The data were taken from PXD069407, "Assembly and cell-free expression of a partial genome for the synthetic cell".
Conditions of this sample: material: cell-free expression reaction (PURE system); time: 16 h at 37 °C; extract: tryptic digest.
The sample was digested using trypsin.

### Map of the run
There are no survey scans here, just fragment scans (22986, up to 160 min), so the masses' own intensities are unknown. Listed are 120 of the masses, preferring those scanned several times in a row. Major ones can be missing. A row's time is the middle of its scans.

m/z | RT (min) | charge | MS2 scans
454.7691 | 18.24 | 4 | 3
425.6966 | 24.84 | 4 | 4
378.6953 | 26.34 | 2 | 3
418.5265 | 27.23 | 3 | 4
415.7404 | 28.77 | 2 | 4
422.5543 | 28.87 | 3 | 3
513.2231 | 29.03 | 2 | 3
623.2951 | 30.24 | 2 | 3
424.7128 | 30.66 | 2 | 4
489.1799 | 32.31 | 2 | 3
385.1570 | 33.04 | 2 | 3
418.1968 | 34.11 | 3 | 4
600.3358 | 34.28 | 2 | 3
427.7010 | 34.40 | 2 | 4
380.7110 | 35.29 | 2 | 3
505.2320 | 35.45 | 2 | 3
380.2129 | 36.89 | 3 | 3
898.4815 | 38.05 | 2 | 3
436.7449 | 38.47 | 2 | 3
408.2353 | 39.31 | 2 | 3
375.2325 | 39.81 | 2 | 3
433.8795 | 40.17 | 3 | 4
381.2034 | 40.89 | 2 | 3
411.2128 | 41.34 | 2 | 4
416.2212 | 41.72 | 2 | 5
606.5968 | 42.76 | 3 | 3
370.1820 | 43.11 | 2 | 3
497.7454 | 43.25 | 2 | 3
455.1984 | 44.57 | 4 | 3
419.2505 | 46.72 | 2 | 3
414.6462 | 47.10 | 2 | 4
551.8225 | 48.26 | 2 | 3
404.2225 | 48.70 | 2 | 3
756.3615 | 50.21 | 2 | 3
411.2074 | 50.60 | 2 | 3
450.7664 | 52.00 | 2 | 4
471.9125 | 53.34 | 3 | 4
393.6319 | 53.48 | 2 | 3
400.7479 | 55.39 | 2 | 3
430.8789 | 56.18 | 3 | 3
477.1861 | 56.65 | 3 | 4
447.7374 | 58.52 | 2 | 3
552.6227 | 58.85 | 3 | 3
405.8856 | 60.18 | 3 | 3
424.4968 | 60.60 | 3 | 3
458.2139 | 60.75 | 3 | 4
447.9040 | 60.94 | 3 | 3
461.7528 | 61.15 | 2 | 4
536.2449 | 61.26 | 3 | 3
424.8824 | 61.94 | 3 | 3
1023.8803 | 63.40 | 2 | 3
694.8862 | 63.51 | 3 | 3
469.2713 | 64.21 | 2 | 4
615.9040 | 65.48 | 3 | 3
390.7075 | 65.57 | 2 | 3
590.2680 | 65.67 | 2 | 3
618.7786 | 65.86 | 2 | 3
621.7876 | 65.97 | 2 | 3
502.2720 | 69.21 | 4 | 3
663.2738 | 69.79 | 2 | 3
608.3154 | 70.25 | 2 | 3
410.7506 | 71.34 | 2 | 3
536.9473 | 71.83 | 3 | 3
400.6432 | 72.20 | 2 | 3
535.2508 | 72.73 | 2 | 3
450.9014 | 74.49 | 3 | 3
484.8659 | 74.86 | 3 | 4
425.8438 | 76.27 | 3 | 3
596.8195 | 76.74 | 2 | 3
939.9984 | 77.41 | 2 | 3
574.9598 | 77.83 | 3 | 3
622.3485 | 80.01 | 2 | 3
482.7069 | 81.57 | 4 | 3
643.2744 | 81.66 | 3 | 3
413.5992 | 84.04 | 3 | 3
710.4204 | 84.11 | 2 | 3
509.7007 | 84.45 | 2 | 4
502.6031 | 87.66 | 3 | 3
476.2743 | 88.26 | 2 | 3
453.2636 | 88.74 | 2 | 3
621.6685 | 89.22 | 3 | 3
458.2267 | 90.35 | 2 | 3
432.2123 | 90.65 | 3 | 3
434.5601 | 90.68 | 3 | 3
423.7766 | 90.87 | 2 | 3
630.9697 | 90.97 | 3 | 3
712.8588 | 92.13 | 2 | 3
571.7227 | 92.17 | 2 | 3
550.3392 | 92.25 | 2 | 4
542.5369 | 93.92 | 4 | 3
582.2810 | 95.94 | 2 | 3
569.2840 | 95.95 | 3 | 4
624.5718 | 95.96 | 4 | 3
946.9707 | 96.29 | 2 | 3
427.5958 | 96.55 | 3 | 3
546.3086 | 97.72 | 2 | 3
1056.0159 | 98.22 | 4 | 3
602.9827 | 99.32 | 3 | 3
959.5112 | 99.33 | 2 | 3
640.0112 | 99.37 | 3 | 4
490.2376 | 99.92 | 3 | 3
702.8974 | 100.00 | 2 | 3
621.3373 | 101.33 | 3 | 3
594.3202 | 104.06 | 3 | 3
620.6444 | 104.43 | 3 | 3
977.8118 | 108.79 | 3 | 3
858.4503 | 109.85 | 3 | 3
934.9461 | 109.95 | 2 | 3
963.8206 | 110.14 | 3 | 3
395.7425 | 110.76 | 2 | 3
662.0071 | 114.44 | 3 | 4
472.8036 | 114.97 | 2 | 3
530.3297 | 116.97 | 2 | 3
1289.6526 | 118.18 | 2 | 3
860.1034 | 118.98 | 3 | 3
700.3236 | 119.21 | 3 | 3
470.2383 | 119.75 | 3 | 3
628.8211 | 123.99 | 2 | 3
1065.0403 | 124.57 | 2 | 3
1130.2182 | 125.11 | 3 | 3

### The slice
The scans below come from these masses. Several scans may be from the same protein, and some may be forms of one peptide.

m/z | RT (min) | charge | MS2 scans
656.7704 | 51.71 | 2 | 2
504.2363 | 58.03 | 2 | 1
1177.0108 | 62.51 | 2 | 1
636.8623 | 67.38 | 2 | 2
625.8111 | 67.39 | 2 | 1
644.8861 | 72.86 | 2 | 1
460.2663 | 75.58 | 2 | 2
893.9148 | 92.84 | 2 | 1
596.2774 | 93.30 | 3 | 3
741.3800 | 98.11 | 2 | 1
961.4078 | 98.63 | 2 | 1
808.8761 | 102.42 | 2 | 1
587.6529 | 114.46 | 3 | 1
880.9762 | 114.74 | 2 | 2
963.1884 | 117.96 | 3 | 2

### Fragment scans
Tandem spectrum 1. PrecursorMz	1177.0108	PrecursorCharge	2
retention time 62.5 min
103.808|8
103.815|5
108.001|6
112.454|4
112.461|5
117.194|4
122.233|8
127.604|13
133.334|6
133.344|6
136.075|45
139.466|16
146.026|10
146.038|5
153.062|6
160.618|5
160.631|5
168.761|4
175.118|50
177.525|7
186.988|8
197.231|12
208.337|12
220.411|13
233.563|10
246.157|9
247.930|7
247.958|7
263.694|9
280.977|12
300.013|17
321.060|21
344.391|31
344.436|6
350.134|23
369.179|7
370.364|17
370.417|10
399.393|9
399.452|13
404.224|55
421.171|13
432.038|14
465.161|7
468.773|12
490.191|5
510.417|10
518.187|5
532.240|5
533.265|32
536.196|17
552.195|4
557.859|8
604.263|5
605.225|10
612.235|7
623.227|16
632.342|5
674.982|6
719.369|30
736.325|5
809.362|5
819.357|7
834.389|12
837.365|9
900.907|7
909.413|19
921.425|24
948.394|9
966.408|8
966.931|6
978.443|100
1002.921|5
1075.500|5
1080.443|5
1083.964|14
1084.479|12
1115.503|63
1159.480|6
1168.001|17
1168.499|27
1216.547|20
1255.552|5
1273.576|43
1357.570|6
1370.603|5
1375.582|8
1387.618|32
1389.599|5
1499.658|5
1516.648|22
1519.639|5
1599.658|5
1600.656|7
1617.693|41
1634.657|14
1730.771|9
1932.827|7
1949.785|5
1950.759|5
Suggested sequence: ADYADSLTENGTHGSDSVESAAR (prob. 0.99)
From: Nucleoside diphosphate kinase (ndk, P0A764, Escherichia coli)
Identified fragments:
mz,ion
136.075,Imm-Y
175.118,y1
246.157,y2
350.134,b3
404.224,y4
421.171,b4
465.161,DYAD internal
518.187,b5-H2O
533.265,y5
536.196,b5
605.225,b6-H2O
623.227,b6
632.342,y6
719.369,y7
736.325,b7
809.362,y16++
819.357,b8-H2O
834.389,y8
837.365,b8
900.907,y18-NH3++
909.413,y18++
921.425,y9
948.394,b9-H2O
966.408,b9
966.931,y19++
978.443,y10
1080.443,b10
1083.964,y21++
1115.503,y11
1168.001,precursor-H2O++
1168.499,precursor-NH3++
1216.547,y12
1255.552,y13-H2O
1273.576,y13
1357.570,b13-H2O
1370.603,y14-NH3
1375.582,b13
1387.618,y14
1499.658,y15-NH3
1516.648,y15
1519.639,b15
1600.656,y16-NH3
1617.693,y16
1634.657,b16
1730.771,y17
1932.827,y19
1949.785,b19

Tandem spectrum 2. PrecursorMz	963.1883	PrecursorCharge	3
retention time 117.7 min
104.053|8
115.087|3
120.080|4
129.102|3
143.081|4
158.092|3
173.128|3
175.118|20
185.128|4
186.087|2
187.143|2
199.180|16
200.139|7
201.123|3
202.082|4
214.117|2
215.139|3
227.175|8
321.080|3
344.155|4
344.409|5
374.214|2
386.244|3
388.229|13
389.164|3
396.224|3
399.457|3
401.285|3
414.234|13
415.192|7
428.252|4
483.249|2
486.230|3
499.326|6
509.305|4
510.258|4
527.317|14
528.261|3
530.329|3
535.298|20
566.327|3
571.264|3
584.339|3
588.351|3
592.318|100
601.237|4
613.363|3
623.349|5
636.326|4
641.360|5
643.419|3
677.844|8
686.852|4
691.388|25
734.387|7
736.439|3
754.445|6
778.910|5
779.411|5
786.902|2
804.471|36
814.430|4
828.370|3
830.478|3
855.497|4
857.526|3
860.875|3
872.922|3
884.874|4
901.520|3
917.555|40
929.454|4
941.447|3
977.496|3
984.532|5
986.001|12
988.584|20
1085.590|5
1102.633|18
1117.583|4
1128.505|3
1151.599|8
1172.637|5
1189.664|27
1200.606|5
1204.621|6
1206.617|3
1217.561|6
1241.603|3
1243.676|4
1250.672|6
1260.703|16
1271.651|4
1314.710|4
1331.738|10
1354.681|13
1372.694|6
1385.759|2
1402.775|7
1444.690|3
Suggested sequence: IIGSGVGGITETDATLAAASNAILVGFNVR (prob. 0.99)
From: Translation initiation factor IF-2 (infB, P0A706, Escherichia coli)
Identified fragments:
mz,ion
115.087,AA-CO internal
120.080,Imm-F
143.081,AA internal
158.092,y1-NH3
175.118,y1
185.128,LA internal
186.087,NA internal
187.143,IT-CO internal
199.180,a2
202.082,SN internal
214.117,NV internal
215.139,IT internal
227.175,b2
344.155,AASN internal
388.229,y3
389.164,TDAT internal
428.252,b5
499.326,a6
509.305,b6-H2O
527.317,b6
535.298,y4
566.327,b7-H2O
584.339,b7
592.318,y5
613.363,a8
623.349,b8-H2O
641.360,b8
691.388,y6
736.439,b9-H2O
754.445,b9
804.471,y7
855.497,b10
917.555,y8
984.532,b11
988.584,y9
1085.590,b12
1102.633,y10
1172.637,y11-NH3
1189.664,y11
1200.606,b13
1243.676,y12-NH3
1260.703,y12
1271.651,b14
1314.710,y13-NH3
1331.738,y13
1354.681,b15-H2O
1372.694,b15
1385.759,y14-NH3
1402.775,y14

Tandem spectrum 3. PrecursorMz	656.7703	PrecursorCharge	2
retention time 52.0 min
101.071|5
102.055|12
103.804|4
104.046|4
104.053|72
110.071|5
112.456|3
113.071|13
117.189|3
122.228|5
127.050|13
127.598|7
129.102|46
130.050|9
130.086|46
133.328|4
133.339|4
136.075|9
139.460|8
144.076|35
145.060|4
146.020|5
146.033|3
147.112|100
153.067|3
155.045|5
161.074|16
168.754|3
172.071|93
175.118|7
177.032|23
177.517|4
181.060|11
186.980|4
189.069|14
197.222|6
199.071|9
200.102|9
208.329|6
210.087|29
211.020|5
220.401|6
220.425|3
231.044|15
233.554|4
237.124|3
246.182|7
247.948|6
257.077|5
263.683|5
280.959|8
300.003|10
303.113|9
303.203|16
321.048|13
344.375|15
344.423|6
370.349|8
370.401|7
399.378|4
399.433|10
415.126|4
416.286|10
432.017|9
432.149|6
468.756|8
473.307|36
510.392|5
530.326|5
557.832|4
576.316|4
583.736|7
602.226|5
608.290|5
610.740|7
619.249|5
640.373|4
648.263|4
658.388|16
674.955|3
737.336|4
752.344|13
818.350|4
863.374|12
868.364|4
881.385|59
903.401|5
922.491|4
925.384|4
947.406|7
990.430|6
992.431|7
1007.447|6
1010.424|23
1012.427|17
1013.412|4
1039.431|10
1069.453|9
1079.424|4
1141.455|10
Suggested sequence: NGMEC[+305.0682]GIGVK (prob. 0.90)
From: Translation initiation factor IF-2 (infB, P0A706, Escherichia coli)
Identified fragments:
mz,ion
102.055,Imm-E
104.053,Imm-M
129.102,y1-H2O
130.086,y1-NH3
144.076,a2
147.112,y1
155.045,b2-NH3
161.074,GM-CO internal
172.071,b2
189.069,GM internal
246.182,y2
303.113,b3
303.203,y3
415.126,b4-NH3
416.286,y4
432.149,b4
473.307,y5
648.263,precursor-NH3++
881.385,y6
992.431,y7-H2O
1010.424,y7
1141.455,y8

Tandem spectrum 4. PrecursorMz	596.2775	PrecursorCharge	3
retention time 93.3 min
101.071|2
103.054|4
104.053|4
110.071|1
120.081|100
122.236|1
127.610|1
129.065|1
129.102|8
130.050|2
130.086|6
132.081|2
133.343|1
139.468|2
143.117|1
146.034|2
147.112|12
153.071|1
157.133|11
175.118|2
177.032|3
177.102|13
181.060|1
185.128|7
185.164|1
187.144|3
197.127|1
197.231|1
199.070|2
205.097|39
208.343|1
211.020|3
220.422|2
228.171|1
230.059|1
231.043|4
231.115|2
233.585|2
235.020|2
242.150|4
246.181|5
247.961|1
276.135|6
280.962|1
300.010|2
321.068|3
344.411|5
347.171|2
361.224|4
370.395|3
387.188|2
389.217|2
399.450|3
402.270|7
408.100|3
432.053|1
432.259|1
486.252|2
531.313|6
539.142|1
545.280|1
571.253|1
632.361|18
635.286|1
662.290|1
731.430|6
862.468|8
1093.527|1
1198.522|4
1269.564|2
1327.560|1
Suggested sequence: FGAIAGC[+305.0682]MVTEGVVK (prob. 0.90)
From: Translation initiation factor IF-2 (infB, P0A706, Escherichia coli)
Identified fragments:
mz,ion
101.071,GA-CO internal
104.053,Imm-M
120.081,Imm-F
129.065,GA internal
129.102,y1-H2O
130.086,y1-NH3
147.112,y1
157.133,AI-CO internal
177.102,a2
185.128,AI internal
205.097,b2
228.171,y2-H2O
231.115,MV internal
242.150,GAI internal
246.181,y2
276.135,b3
361.224,a4
387.188,VTEG internal
389.217,b4
402.270,y4
531.313,y5
632.361,y6
731.430,y7
862.468,y8
1327.560,y10

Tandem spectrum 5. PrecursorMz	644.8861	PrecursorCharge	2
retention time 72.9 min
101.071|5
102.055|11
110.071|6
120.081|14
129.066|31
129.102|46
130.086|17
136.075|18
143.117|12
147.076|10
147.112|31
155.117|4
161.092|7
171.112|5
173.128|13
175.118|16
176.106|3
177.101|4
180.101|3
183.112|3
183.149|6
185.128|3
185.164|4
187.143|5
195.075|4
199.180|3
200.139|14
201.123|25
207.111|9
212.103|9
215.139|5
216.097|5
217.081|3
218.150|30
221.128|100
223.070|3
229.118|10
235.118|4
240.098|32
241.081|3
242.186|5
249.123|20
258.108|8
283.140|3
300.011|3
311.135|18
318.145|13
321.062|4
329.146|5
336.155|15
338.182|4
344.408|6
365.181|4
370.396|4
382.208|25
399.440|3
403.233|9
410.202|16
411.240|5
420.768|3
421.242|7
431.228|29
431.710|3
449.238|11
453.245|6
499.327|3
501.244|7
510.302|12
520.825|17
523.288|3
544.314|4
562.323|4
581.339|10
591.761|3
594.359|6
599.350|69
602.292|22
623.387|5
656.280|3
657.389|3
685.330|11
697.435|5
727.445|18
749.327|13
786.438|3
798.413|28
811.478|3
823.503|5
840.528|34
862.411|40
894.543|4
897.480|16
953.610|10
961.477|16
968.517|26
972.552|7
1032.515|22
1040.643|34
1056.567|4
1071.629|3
Suggested sequence: TFSIIKPNAVAK (prob. 0.99)
From: Nucleoside diphosphate kinase (ndk, P0A764, Escherichia coli)
Identified fragments:
mz,ion
120.081,Imm-F
129.102,y1-H2O
130.086,y1-NH3
143.117,AV-CO internal
147.112,y1
171.112,AV internal
200.139,y2-H2O
201.123,y2-NH3
212.103,PN internal
218.150,y2
221.128,a2
242.186,IK internal
249.123,b2
283.140,PNA internal
318.145,b3-H2O
336.155,b3
382.208,PNAV internal
420.768,y8++
421.242,a4
431.228,b4-H2O
449.238,b4
453.245,PNAVA internal
520.825,y10++
544.314,b5-H2O
562.323,b5
594.359,y11++
599.350,y6
727.445,y7
823.503,y8-NH3
840.528,y8
953.610,y9
972.552,b9
1040.643,y10
Further peaks fit a co-eluting peptide: EQAVLM[+15.9949]TYYR [z=2] - y1 175.118, b2 258.108, b3 329.146, y2 338.182, y3 501.244, y4 602.292, y5 749.327, y6 862.411, y7 961.477, y8 1032.515

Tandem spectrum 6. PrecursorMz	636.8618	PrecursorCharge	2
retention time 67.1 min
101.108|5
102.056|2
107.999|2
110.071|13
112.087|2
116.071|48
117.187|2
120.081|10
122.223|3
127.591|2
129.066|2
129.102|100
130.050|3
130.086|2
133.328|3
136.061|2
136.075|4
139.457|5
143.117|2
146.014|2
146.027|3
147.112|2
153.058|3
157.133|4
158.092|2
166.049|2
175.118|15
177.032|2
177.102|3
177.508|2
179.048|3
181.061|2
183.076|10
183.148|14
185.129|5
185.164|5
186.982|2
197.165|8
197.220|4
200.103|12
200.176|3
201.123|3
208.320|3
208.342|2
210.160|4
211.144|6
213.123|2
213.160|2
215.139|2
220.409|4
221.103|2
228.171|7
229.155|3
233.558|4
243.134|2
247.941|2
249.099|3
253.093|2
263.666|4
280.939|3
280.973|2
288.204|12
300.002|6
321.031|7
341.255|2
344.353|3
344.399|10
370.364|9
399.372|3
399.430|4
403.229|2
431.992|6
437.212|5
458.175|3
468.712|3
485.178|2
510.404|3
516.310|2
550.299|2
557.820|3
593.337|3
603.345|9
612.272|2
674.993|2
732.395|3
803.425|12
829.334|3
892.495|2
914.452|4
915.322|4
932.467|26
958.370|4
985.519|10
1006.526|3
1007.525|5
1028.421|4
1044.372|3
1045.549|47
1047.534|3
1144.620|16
Suggested sequence: KVIEAESLDLR (prob. 0.99)
From: Translation initiation factor IF-2 (infB, P0A706, Escherichia coli)
Identified fragments:
mz,ion
101.108,a1
102.056,Imm-E
112.087,Imm-R-NH3
158.092,y1-NH3
175.118,y1
200.176,a2
210.160,b2-H2O
211.144,b2-NH3
228.171,b2
288.204,y2
341.255,b3
403.229,y3
516.310,y4
603.345,y5
732.395,y6
803.425,y7
914.452,y8-H2O
932.467,y8
985.519,b9
1045.549,y9
1144.620,y10

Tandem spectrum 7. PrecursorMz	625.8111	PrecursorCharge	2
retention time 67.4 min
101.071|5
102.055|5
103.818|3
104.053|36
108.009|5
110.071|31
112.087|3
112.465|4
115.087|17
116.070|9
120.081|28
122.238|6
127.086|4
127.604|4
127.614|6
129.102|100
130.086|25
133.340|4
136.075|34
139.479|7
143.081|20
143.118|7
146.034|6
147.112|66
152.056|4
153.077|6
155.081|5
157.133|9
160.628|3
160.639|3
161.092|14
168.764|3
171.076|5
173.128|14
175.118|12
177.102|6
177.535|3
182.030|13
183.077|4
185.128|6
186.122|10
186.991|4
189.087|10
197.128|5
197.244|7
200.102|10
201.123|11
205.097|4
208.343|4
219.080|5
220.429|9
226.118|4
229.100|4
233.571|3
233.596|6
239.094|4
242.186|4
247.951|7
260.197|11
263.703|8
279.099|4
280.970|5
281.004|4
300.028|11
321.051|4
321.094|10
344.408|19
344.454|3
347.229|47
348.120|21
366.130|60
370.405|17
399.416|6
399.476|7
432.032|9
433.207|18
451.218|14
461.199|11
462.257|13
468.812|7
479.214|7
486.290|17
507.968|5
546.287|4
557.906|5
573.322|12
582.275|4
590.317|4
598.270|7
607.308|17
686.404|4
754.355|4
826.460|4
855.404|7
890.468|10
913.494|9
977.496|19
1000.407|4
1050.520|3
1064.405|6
Suggested sequence: AAMSGM[+15.9949]LSPELK (prob. 0.99)
From: Translation initiation factor IF-2 (infB, P0A706, Escherichia coli)
Identified fragments:
mz,ion
102.055,Imm-E
104.053,Imm-M
115.087,a2
129.102,y1-H2O
130.086,y1-NH3
143.081,b2
147.112,y1
242.186,y2-H2O
260.197,y2
486.290,y4
573.322,y5
686.404,y6
826.460,y8-CH4SO
890.468,y8
913.494,y9-CH4SO
977.496,y9

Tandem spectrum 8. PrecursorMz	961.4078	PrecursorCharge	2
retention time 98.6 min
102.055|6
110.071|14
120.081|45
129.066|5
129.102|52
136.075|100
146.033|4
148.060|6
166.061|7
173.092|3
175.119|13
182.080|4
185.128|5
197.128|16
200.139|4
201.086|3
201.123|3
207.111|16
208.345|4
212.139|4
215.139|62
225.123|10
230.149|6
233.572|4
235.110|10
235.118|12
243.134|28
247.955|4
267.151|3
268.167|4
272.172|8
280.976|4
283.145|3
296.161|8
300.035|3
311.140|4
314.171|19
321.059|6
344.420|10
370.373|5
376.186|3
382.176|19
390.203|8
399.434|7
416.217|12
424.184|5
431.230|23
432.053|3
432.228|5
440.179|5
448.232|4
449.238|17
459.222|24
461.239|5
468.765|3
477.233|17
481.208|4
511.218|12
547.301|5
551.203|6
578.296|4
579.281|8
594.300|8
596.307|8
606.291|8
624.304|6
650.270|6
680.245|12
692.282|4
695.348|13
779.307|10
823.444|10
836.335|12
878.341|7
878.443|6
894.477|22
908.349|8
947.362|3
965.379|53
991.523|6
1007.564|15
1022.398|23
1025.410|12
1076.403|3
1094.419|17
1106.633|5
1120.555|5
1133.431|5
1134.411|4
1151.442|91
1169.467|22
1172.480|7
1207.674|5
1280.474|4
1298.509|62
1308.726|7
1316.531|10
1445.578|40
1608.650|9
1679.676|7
Suggested sequence: EIAYFFGEGEVC[+305.0682]PR (prob. 0.90)
From: Nucleoside diphosphate kinase (ndk, P0A764, Escherichia coli)
Identified fragments:
mz,ion
102.055,a1
120.081,Imm-F
136.075,Imm-Y
175.119,y1
185.128,IA internal
215.139,a2
225.123,b2-H2O
243.134,b2
272.172,y2
283.145,YF-CO internal
296.161,b3-H2O
311.140,YF internal
314.171,b3
382.176,AYF internal
449.238,a4
459.222,b4-H2O
477.233,b4
481.208,FFGE internal
596.307,a5
606.291,b5-H2O
624.304,b5
680.245,y3
779.307,y4
908.349,y5
947.362,y6-H2O
965.379,y6
1076.403,y7-H2O
1094.419,y7
1133.431,y8-H2O
1134.411,y8-NH3
1151.442,y8
1298.509,y9
1445.578,y10
1608.650,y11
1679.676,y12

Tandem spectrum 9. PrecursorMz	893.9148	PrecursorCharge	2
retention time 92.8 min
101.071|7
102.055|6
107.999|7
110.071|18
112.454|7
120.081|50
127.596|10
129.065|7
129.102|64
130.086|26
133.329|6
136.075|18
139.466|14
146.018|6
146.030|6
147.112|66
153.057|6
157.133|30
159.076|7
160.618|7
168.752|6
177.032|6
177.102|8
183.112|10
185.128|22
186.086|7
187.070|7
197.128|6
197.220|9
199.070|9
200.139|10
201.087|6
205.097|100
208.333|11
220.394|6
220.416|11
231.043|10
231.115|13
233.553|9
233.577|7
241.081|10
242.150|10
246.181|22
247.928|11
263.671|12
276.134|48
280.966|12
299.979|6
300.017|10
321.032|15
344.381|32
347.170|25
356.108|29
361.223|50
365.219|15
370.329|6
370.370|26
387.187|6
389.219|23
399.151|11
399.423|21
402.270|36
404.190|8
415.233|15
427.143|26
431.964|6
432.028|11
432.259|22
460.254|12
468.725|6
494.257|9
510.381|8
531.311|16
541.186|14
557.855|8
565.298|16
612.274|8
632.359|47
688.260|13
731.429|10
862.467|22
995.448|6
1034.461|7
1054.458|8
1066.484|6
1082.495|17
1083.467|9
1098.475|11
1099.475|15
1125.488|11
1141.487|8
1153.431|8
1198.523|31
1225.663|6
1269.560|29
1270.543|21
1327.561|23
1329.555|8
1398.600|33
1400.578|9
Same neutral mass as scan 4, in a different charge state and at about the same time. The peaks in common include that scan's y1, y2, y4, y5, y6, y7, y8 and y10.
Suggested sequence: FGAIAGC[+305.0682]MVTEGVVK (prob. 0.90)
From: Translation initiation factor IF-2 (infB, P0A706, Escherichia coli)
Identified fragments:
mz,ion
102.055,Imm-E
120.081,Imm-F
129.102,y1-H2O
130.086,y1-NH3
147.112,y1
177.102,a2
205.097,b2
242.150,GAI internal
246.181,y2
276.134,b3
361.223,a4
387.187,VTEG internal
389.219,b4
402.270,y4
432.259,a5
460.254,b5
531.311,y5
632.359,y6
731.429,y7
862.467,y8
1270.543,y9
1327.561,y10
1398.600,y11

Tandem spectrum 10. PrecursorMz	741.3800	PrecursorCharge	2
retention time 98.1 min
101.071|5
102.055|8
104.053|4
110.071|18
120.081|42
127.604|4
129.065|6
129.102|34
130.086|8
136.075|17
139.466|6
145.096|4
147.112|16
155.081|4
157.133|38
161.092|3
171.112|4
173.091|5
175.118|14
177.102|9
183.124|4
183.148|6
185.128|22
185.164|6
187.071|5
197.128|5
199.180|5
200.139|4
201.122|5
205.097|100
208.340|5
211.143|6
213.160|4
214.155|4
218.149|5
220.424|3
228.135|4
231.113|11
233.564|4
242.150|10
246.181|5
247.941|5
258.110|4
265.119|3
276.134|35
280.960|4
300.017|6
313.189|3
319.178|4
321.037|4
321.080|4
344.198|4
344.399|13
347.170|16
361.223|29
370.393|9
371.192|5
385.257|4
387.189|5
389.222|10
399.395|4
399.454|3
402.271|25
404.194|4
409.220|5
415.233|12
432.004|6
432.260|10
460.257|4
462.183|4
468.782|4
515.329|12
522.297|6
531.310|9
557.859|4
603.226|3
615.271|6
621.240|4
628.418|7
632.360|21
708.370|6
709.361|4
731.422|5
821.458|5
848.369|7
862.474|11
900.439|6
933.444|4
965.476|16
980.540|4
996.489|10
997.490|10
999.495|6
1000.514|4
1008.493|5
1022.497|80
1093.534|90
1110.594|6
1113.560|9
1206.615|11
Against scan 4, this peptide measures about 305.07 Da lighter. Recurring here: that scan's b4, y1, y2, y4, y5, y6, y7 and y8. Shifted by that mass: scan 4's y10 to 1022.497.
Suggested sequence: FGAIAGCMVTEGVVK (prob. 0.99)
From: Translation initiation factor IF-2 (infB, P0A706, Escherichia coli)
Identified fragments:
mz,ion
101.071,GA-CO internal
102.055,Imm-E
104.053,Imm-M
120.081,Imm-F
129.065,GA internal
129.102,y1-H2O
130.086,y1-NH3
147.112,y1
157.133,AI-CO internal
177.102,a2
185.128,AI internal
187.071,EG internal
201.122,VT internal
205.097,b2
242.150,GAI internal
246.181,y2
276.134,b3
313.189,GAIA internal
361.223,a4
387.189,VTEG internal
389.222,b4
402.271,y4
432.260,a5
460.257,b5
531.310,y5
632.360,y6
731.422,y7
862.474,y8
965.476,y9
1022.497,y10
1093.534,y11
1206.615,y12

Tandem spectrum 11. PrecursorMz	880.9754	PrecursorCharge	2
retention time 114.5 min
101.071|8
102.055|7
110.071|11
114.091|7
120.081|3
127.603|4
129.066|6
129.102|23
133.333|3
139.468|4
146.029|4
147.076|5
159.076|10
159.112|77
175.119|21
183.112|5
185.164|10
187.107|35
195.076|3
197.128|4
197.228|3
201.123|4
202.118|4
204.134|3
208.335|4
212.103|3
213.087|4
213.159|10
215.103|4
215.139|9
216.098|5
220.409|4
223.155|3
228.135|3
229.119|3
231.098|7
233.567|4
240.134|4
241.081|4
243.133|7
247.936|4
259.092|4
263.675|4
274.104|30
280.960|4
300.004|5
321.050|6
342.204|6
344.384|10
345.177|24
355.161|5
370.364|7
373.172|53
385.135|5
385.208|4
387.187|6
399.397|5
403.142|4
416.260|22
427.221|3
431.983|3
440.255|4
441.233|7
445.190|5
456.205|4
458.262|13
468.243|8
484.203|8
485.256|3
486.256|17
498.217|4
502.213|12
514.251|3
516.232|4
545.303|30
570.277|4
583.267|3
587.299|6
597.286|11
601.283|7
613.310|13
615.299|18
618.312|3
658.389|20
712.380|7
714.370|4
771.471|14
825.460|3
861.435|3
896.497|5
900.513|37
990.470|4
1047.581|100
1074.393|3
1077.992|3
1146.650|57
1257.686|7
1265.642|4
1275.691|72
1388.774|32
Suggested sequence: TGDVIEVFEIIEIQR (prob. 0.99)
From: Translation initiation factor IF-2 (infB, P0A706, Escherichia coli)
Identified fragments:
mz,ion
101.071,Imm-Q
102.055,Imm-E
120.081,Imm-F
159.076,b2
175.119,y1
185.164,VI-CO internal
187.107,DV-CO internal
201.123,EV-CO internal
213.159,VI internal
215.103,DV internal
215.139,IE-CO internal
229.119,EV internal
243.133,IE internal
274.104,b3
342.204,VIE internal
345.177,a4
355.161,b4-H2O
373.172,b4
385.208,GDVI internal
416.260,y3
458.262,a5
468.243,b5-H2O
485.256,EIIE internal
486.256,b5
545.303,y4
587.299,a6
597.286,b6-H2O
615.299,b6
658.389,y5
714.370,b7
771.471,y6
861.435,b8
900.513,y7
990.470,b9
1047.581,y8
1146.650,y9
1257.686,y10-H2O
1275.691,y10
1388.774,y11

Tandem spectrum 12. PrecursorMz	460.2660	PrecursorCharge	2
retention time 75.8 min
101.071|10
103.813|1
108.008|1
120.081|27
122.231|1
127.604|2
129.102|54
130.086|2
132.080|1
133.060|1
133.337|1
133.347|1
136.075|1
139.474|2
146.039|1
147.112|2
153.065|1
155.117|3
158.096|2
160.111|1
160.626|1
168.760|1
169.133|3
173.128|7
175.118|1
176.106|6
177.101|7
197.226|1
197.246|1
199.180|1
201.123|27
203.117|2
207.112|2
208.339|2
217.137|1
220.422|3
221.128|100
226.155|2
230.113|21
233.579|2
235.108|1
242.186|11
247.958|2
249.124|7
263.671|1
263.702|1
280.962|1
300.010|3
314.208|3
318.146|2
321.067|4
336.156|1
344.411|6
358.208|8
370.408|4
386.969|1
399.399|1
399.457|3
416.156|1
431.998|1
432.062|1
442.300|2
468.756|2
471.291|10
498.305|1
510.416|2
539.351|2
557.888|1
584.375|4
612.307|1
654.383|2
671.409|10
Against scan 5, this peptide measures about 369.24 Da lighter. The peaks in common include scan 5's b2 and b3. Shifted by that mass: scan 5's y6 to 230.113 (y2 here), y7 to 358.208 (y3 here), y8 to 471.291 (y4 here), y9 to 584.375 (y5 here), y10 to 671.409 (y6 here).
Suggested sequence: TFSIIKPN (prob. 0.99)
From: Nucleoside diphosphate kinase (ndk, P0A764, Escherichia coli)
Identified fragments:
mz,ion
120.081,Imm-F
133.060,y1
173.128,SI-CO internal
201.123,SI internal
207.112,FS-CO internal
221.128,a2
226.155,KP internal
230.113,y2
235.108,FS internal
242.186,IK internal
249.124,b2
314.208,SII internal
318.146,b3-H2O
336.156,b3
358.208,y3
442.300,SIIK internal
471.291,y4
584.375,y5
654.383,y6-NH3
671.409,y6

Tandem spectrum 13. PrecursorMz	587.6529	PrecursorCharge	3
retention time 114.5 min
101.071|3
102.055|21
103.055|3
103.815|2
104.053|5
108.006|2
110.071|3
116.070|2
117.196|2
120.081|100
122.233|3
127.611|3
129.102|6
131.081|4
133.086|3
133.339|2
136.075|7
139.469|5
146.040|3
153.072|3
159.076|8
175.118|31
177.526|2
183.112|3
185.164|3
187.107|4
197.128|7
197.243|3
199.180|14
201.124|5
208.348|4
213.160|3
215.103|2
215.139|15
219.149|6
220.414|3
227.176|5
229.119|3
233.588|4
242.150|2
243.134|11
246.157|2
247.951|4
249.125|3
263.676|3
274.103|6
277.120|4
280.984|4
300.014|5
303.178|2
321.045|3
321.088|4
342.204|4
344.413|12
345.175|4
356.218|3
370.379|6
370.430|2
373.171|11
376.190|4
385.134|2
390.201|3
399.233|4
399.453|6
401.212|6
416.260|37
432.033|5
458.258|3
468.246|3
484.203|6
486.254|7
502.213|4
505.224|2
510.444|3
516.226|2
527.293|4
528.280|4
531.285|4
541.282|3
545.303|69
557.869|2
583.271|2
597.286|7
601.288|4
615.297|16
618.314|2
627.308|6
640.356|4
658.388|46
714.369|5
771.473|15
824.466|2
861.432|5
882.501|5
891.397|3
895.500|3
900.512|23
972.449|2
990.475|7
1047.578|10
The same neutral mass as scan 11, in a different charge state and at about the same time. Recurring here: scan 11's b9, y1, y3, y4, y5, y6, y7 and y8.
Suggested sequence: TGDVIEVFEIIEIQR (prob. 0.99)
From: Translation initiation factor IF-2 (infB, P0A706, Escherichia coli)
Identified fragments:
mz,ion
101.071,Imm-Q
102.055,Imm-E
120.081,Imm-F
131.081,a2
159.076,b2
175.118,y1
185.164,VI-CO internal
187.107,DV-CO internal
199.180,II-CO internal
201.124,EV-CO internal
213.160,VI internal
215.103,DV internal
215.139,IE-CO internal
227.176,II internal
229.119,EV internal
242.150,IQ internal
243.134,IE internal
249.125,FE-CO internal
274.103,b3
277.120,FE internal
303.178,y2
342.204,VIE internal
345.175,a4
356.218,EII internal
373.171,b4
390.201,FEI internal
399.233,y3-NH3
416.260,y3
458.258,a5
468.246,b5-H2O
486.254,b5
527.293,y4-H2O
528.280,y4-NH3
545.303,y4
597.286,b6-H2O
615.297,b6
658.388,y5
714.369,b7
771.473,y6
861.432,b8
882.501,y7-H2O
900.512,y7
990.475,b9
1047.578,y8

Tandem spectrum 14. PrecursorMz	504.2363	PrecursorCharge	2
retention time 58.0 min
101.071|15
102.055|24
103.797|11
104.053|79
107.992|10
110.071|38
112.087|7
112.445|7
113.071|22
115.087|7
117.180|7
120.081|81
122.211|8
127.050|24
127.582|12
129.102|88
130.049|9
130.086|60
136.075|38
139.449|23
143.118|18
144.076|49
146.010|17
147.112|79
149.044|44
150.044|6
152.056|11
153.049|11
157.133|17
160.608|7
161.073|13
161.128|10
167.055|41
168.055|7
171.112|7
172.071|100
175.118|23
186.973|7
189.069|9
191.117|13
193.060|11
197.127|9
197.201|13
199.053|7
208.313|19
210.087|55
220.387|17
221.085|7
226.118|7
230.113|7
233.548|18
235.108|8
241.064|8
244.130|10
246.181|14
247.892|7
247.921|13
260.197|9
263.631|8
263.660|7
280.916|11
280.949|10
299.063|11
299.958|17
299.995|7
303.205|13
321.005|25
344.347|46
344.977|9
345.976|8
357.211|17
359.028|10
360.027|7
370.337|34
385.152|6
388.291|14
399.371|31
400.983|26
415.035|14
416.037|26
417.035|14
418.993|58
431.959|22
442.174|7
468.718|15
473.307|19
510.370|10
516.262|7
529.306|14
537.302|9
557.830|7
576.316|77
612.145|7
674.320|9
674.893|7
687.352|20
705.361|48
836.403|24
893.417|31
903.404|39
Relative to scan 3, this peptide measures about 305.07 Da lighter. Recurring here: scan 3's b2, y1, y2, y3 and y5. Shifted by that mass: scan 3's y6 to 576.316, y7 to 705.361, y8 to 836.403.
Suggested sequence: NGMECGIGVK (prob. 0.99)
From: Translation initiation factor IF-2 (infB, P0A706, Escherichia coli)
Identified fragments:
mz,ion
102.055,Imm-E
104.053,Imm-M
129.102,y1-H2O
130.086,y1-NH3
144.076,a2
147.112,y1
172.071,b2
246.181,y2
303.205,y3
473.307,y5
576.316,y6
687.352,y7-H2O
705.361,y7
836.403,y8
893.417,y9

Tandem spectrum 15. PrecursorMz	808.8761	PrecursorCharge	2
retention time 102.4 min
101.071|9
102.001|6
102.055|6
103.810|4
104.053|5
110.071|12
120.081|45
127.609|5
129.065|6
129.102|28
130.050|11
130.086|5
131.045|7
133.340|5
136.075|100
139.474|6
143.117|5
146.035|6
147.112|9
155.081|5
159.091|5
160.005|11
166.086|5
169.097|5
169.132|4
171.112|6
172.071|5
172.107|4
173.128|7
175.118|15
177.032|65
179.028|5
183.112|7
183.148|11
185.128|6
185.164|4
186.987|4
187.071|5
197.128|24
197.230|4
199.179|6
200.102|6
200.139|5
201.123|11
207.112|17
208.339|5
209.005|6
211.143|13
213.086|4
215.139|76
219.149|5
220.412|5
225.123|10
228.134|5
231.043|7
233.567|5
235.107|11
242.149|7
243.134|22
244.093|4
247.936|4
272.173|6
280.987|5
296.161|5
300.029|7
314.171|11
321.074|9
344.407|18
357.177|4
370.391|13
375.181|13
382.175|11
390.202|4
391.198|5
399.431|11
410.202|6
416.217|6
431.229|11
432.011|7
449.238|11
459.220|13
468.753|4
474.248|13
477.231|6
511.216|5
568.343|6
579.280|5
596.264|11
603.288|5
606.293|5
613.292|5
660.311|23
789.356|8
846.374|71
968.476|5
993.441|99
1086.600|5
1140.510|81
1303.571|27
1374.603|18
Compared with scan 8, the neutral mass is about 305.06 Da lighter. Recurring here: scan 8's b2, b3, b4, y1 and y2. Shifted by that mass: that scan's y3 to 375.181, y4 to 474.248, y5 to 603.288, y6 to 660.311, y7 to 789.356.
Suggested sequence: EIAYFFGEGEVCPR (prob. 0.99)
From: Nucleoside diphosphate kinase (ndk, P0A764, Escherichia coli)
Identified fragments:
mz,ion
102.055,a1
120.081,Imm-F
136.075,Imm-Y
175.118,y1
185.128,IA internal
187.071,GE internal
207.112,AY-CO internal
215.139,a2
225.123,b2-H2O
235.107,AY internal
243.134,b2
244.093,GEG internal
272.173,y2
296.161,b3-H2O
314.171,b3
375.181,y3
382.175,AYF internal
449.238,a4
459.220,b4-H2O
474.248,y4
477.231,b4
603.288,y5
606.293,b5-H2O
660.311,y6
789.356,y7
846.374,y8
993.441,y9
1140.510,y10
1303.571,y11
1374.603,y12

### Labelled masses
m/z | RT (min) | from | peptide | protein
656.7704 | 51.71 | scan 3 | NGMEC[+305.0682]GIGVK | infB
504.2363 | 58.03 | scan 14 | NGMECGIGVK | infB
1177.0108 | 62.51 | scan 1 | ADYADSLTENGTHGSDSVESAAR | ndk
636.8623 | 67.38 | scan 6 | KVIEAESLDLR | infB
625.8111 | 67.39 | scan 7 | AAMSGM[+15.9949]LSPELK | infB
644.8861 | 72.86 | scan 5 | TFSIIKPNAVAK | ndk
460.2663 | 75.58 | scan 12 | TFSIIKPN | ndk
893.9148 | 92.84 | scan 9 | FGAIAGC[+305.0682]MVTEGVVK | infB
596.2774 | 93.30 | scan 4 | FGAIAGC[+305.0682]MVTEGVVK | infB
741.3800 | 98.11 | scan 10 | FGAIAGCMVTEGVVK | infB
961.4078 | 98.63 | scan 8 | EIAYFFGEGEVC[+305.0682]PR | ndk
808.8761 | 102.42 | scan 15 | EIAYFFGEGEVCPR | ndk
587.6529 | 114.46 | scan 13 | TGDVIEVFEIIEIQR | infB
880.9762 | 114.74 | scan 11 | TGDVIEVFEIIEIQR | infB
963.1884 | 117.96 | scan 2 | IIGSGVGGITETDATLAAASNAILVGFNVR | infB

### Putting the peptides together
- Scans 1, 5, 8, 12 and 15: 4 peptides of Nucleoside diphosphate kinase (ndk, P0A764, Escherichia coli). These scans cover residues 6-17 and 105-141 of its 143 residues.
- Scans 2, 3, 4, 6, 7, 9, 10, 11, 13 and 14: 6 peptides of Translation initiation factor IF-2 (infB, P0A706, Escherichia coli). These scans cover residues 720-749, 756-766, 780-791, 809-823, 857-866 and 873-887 of its 890 residues.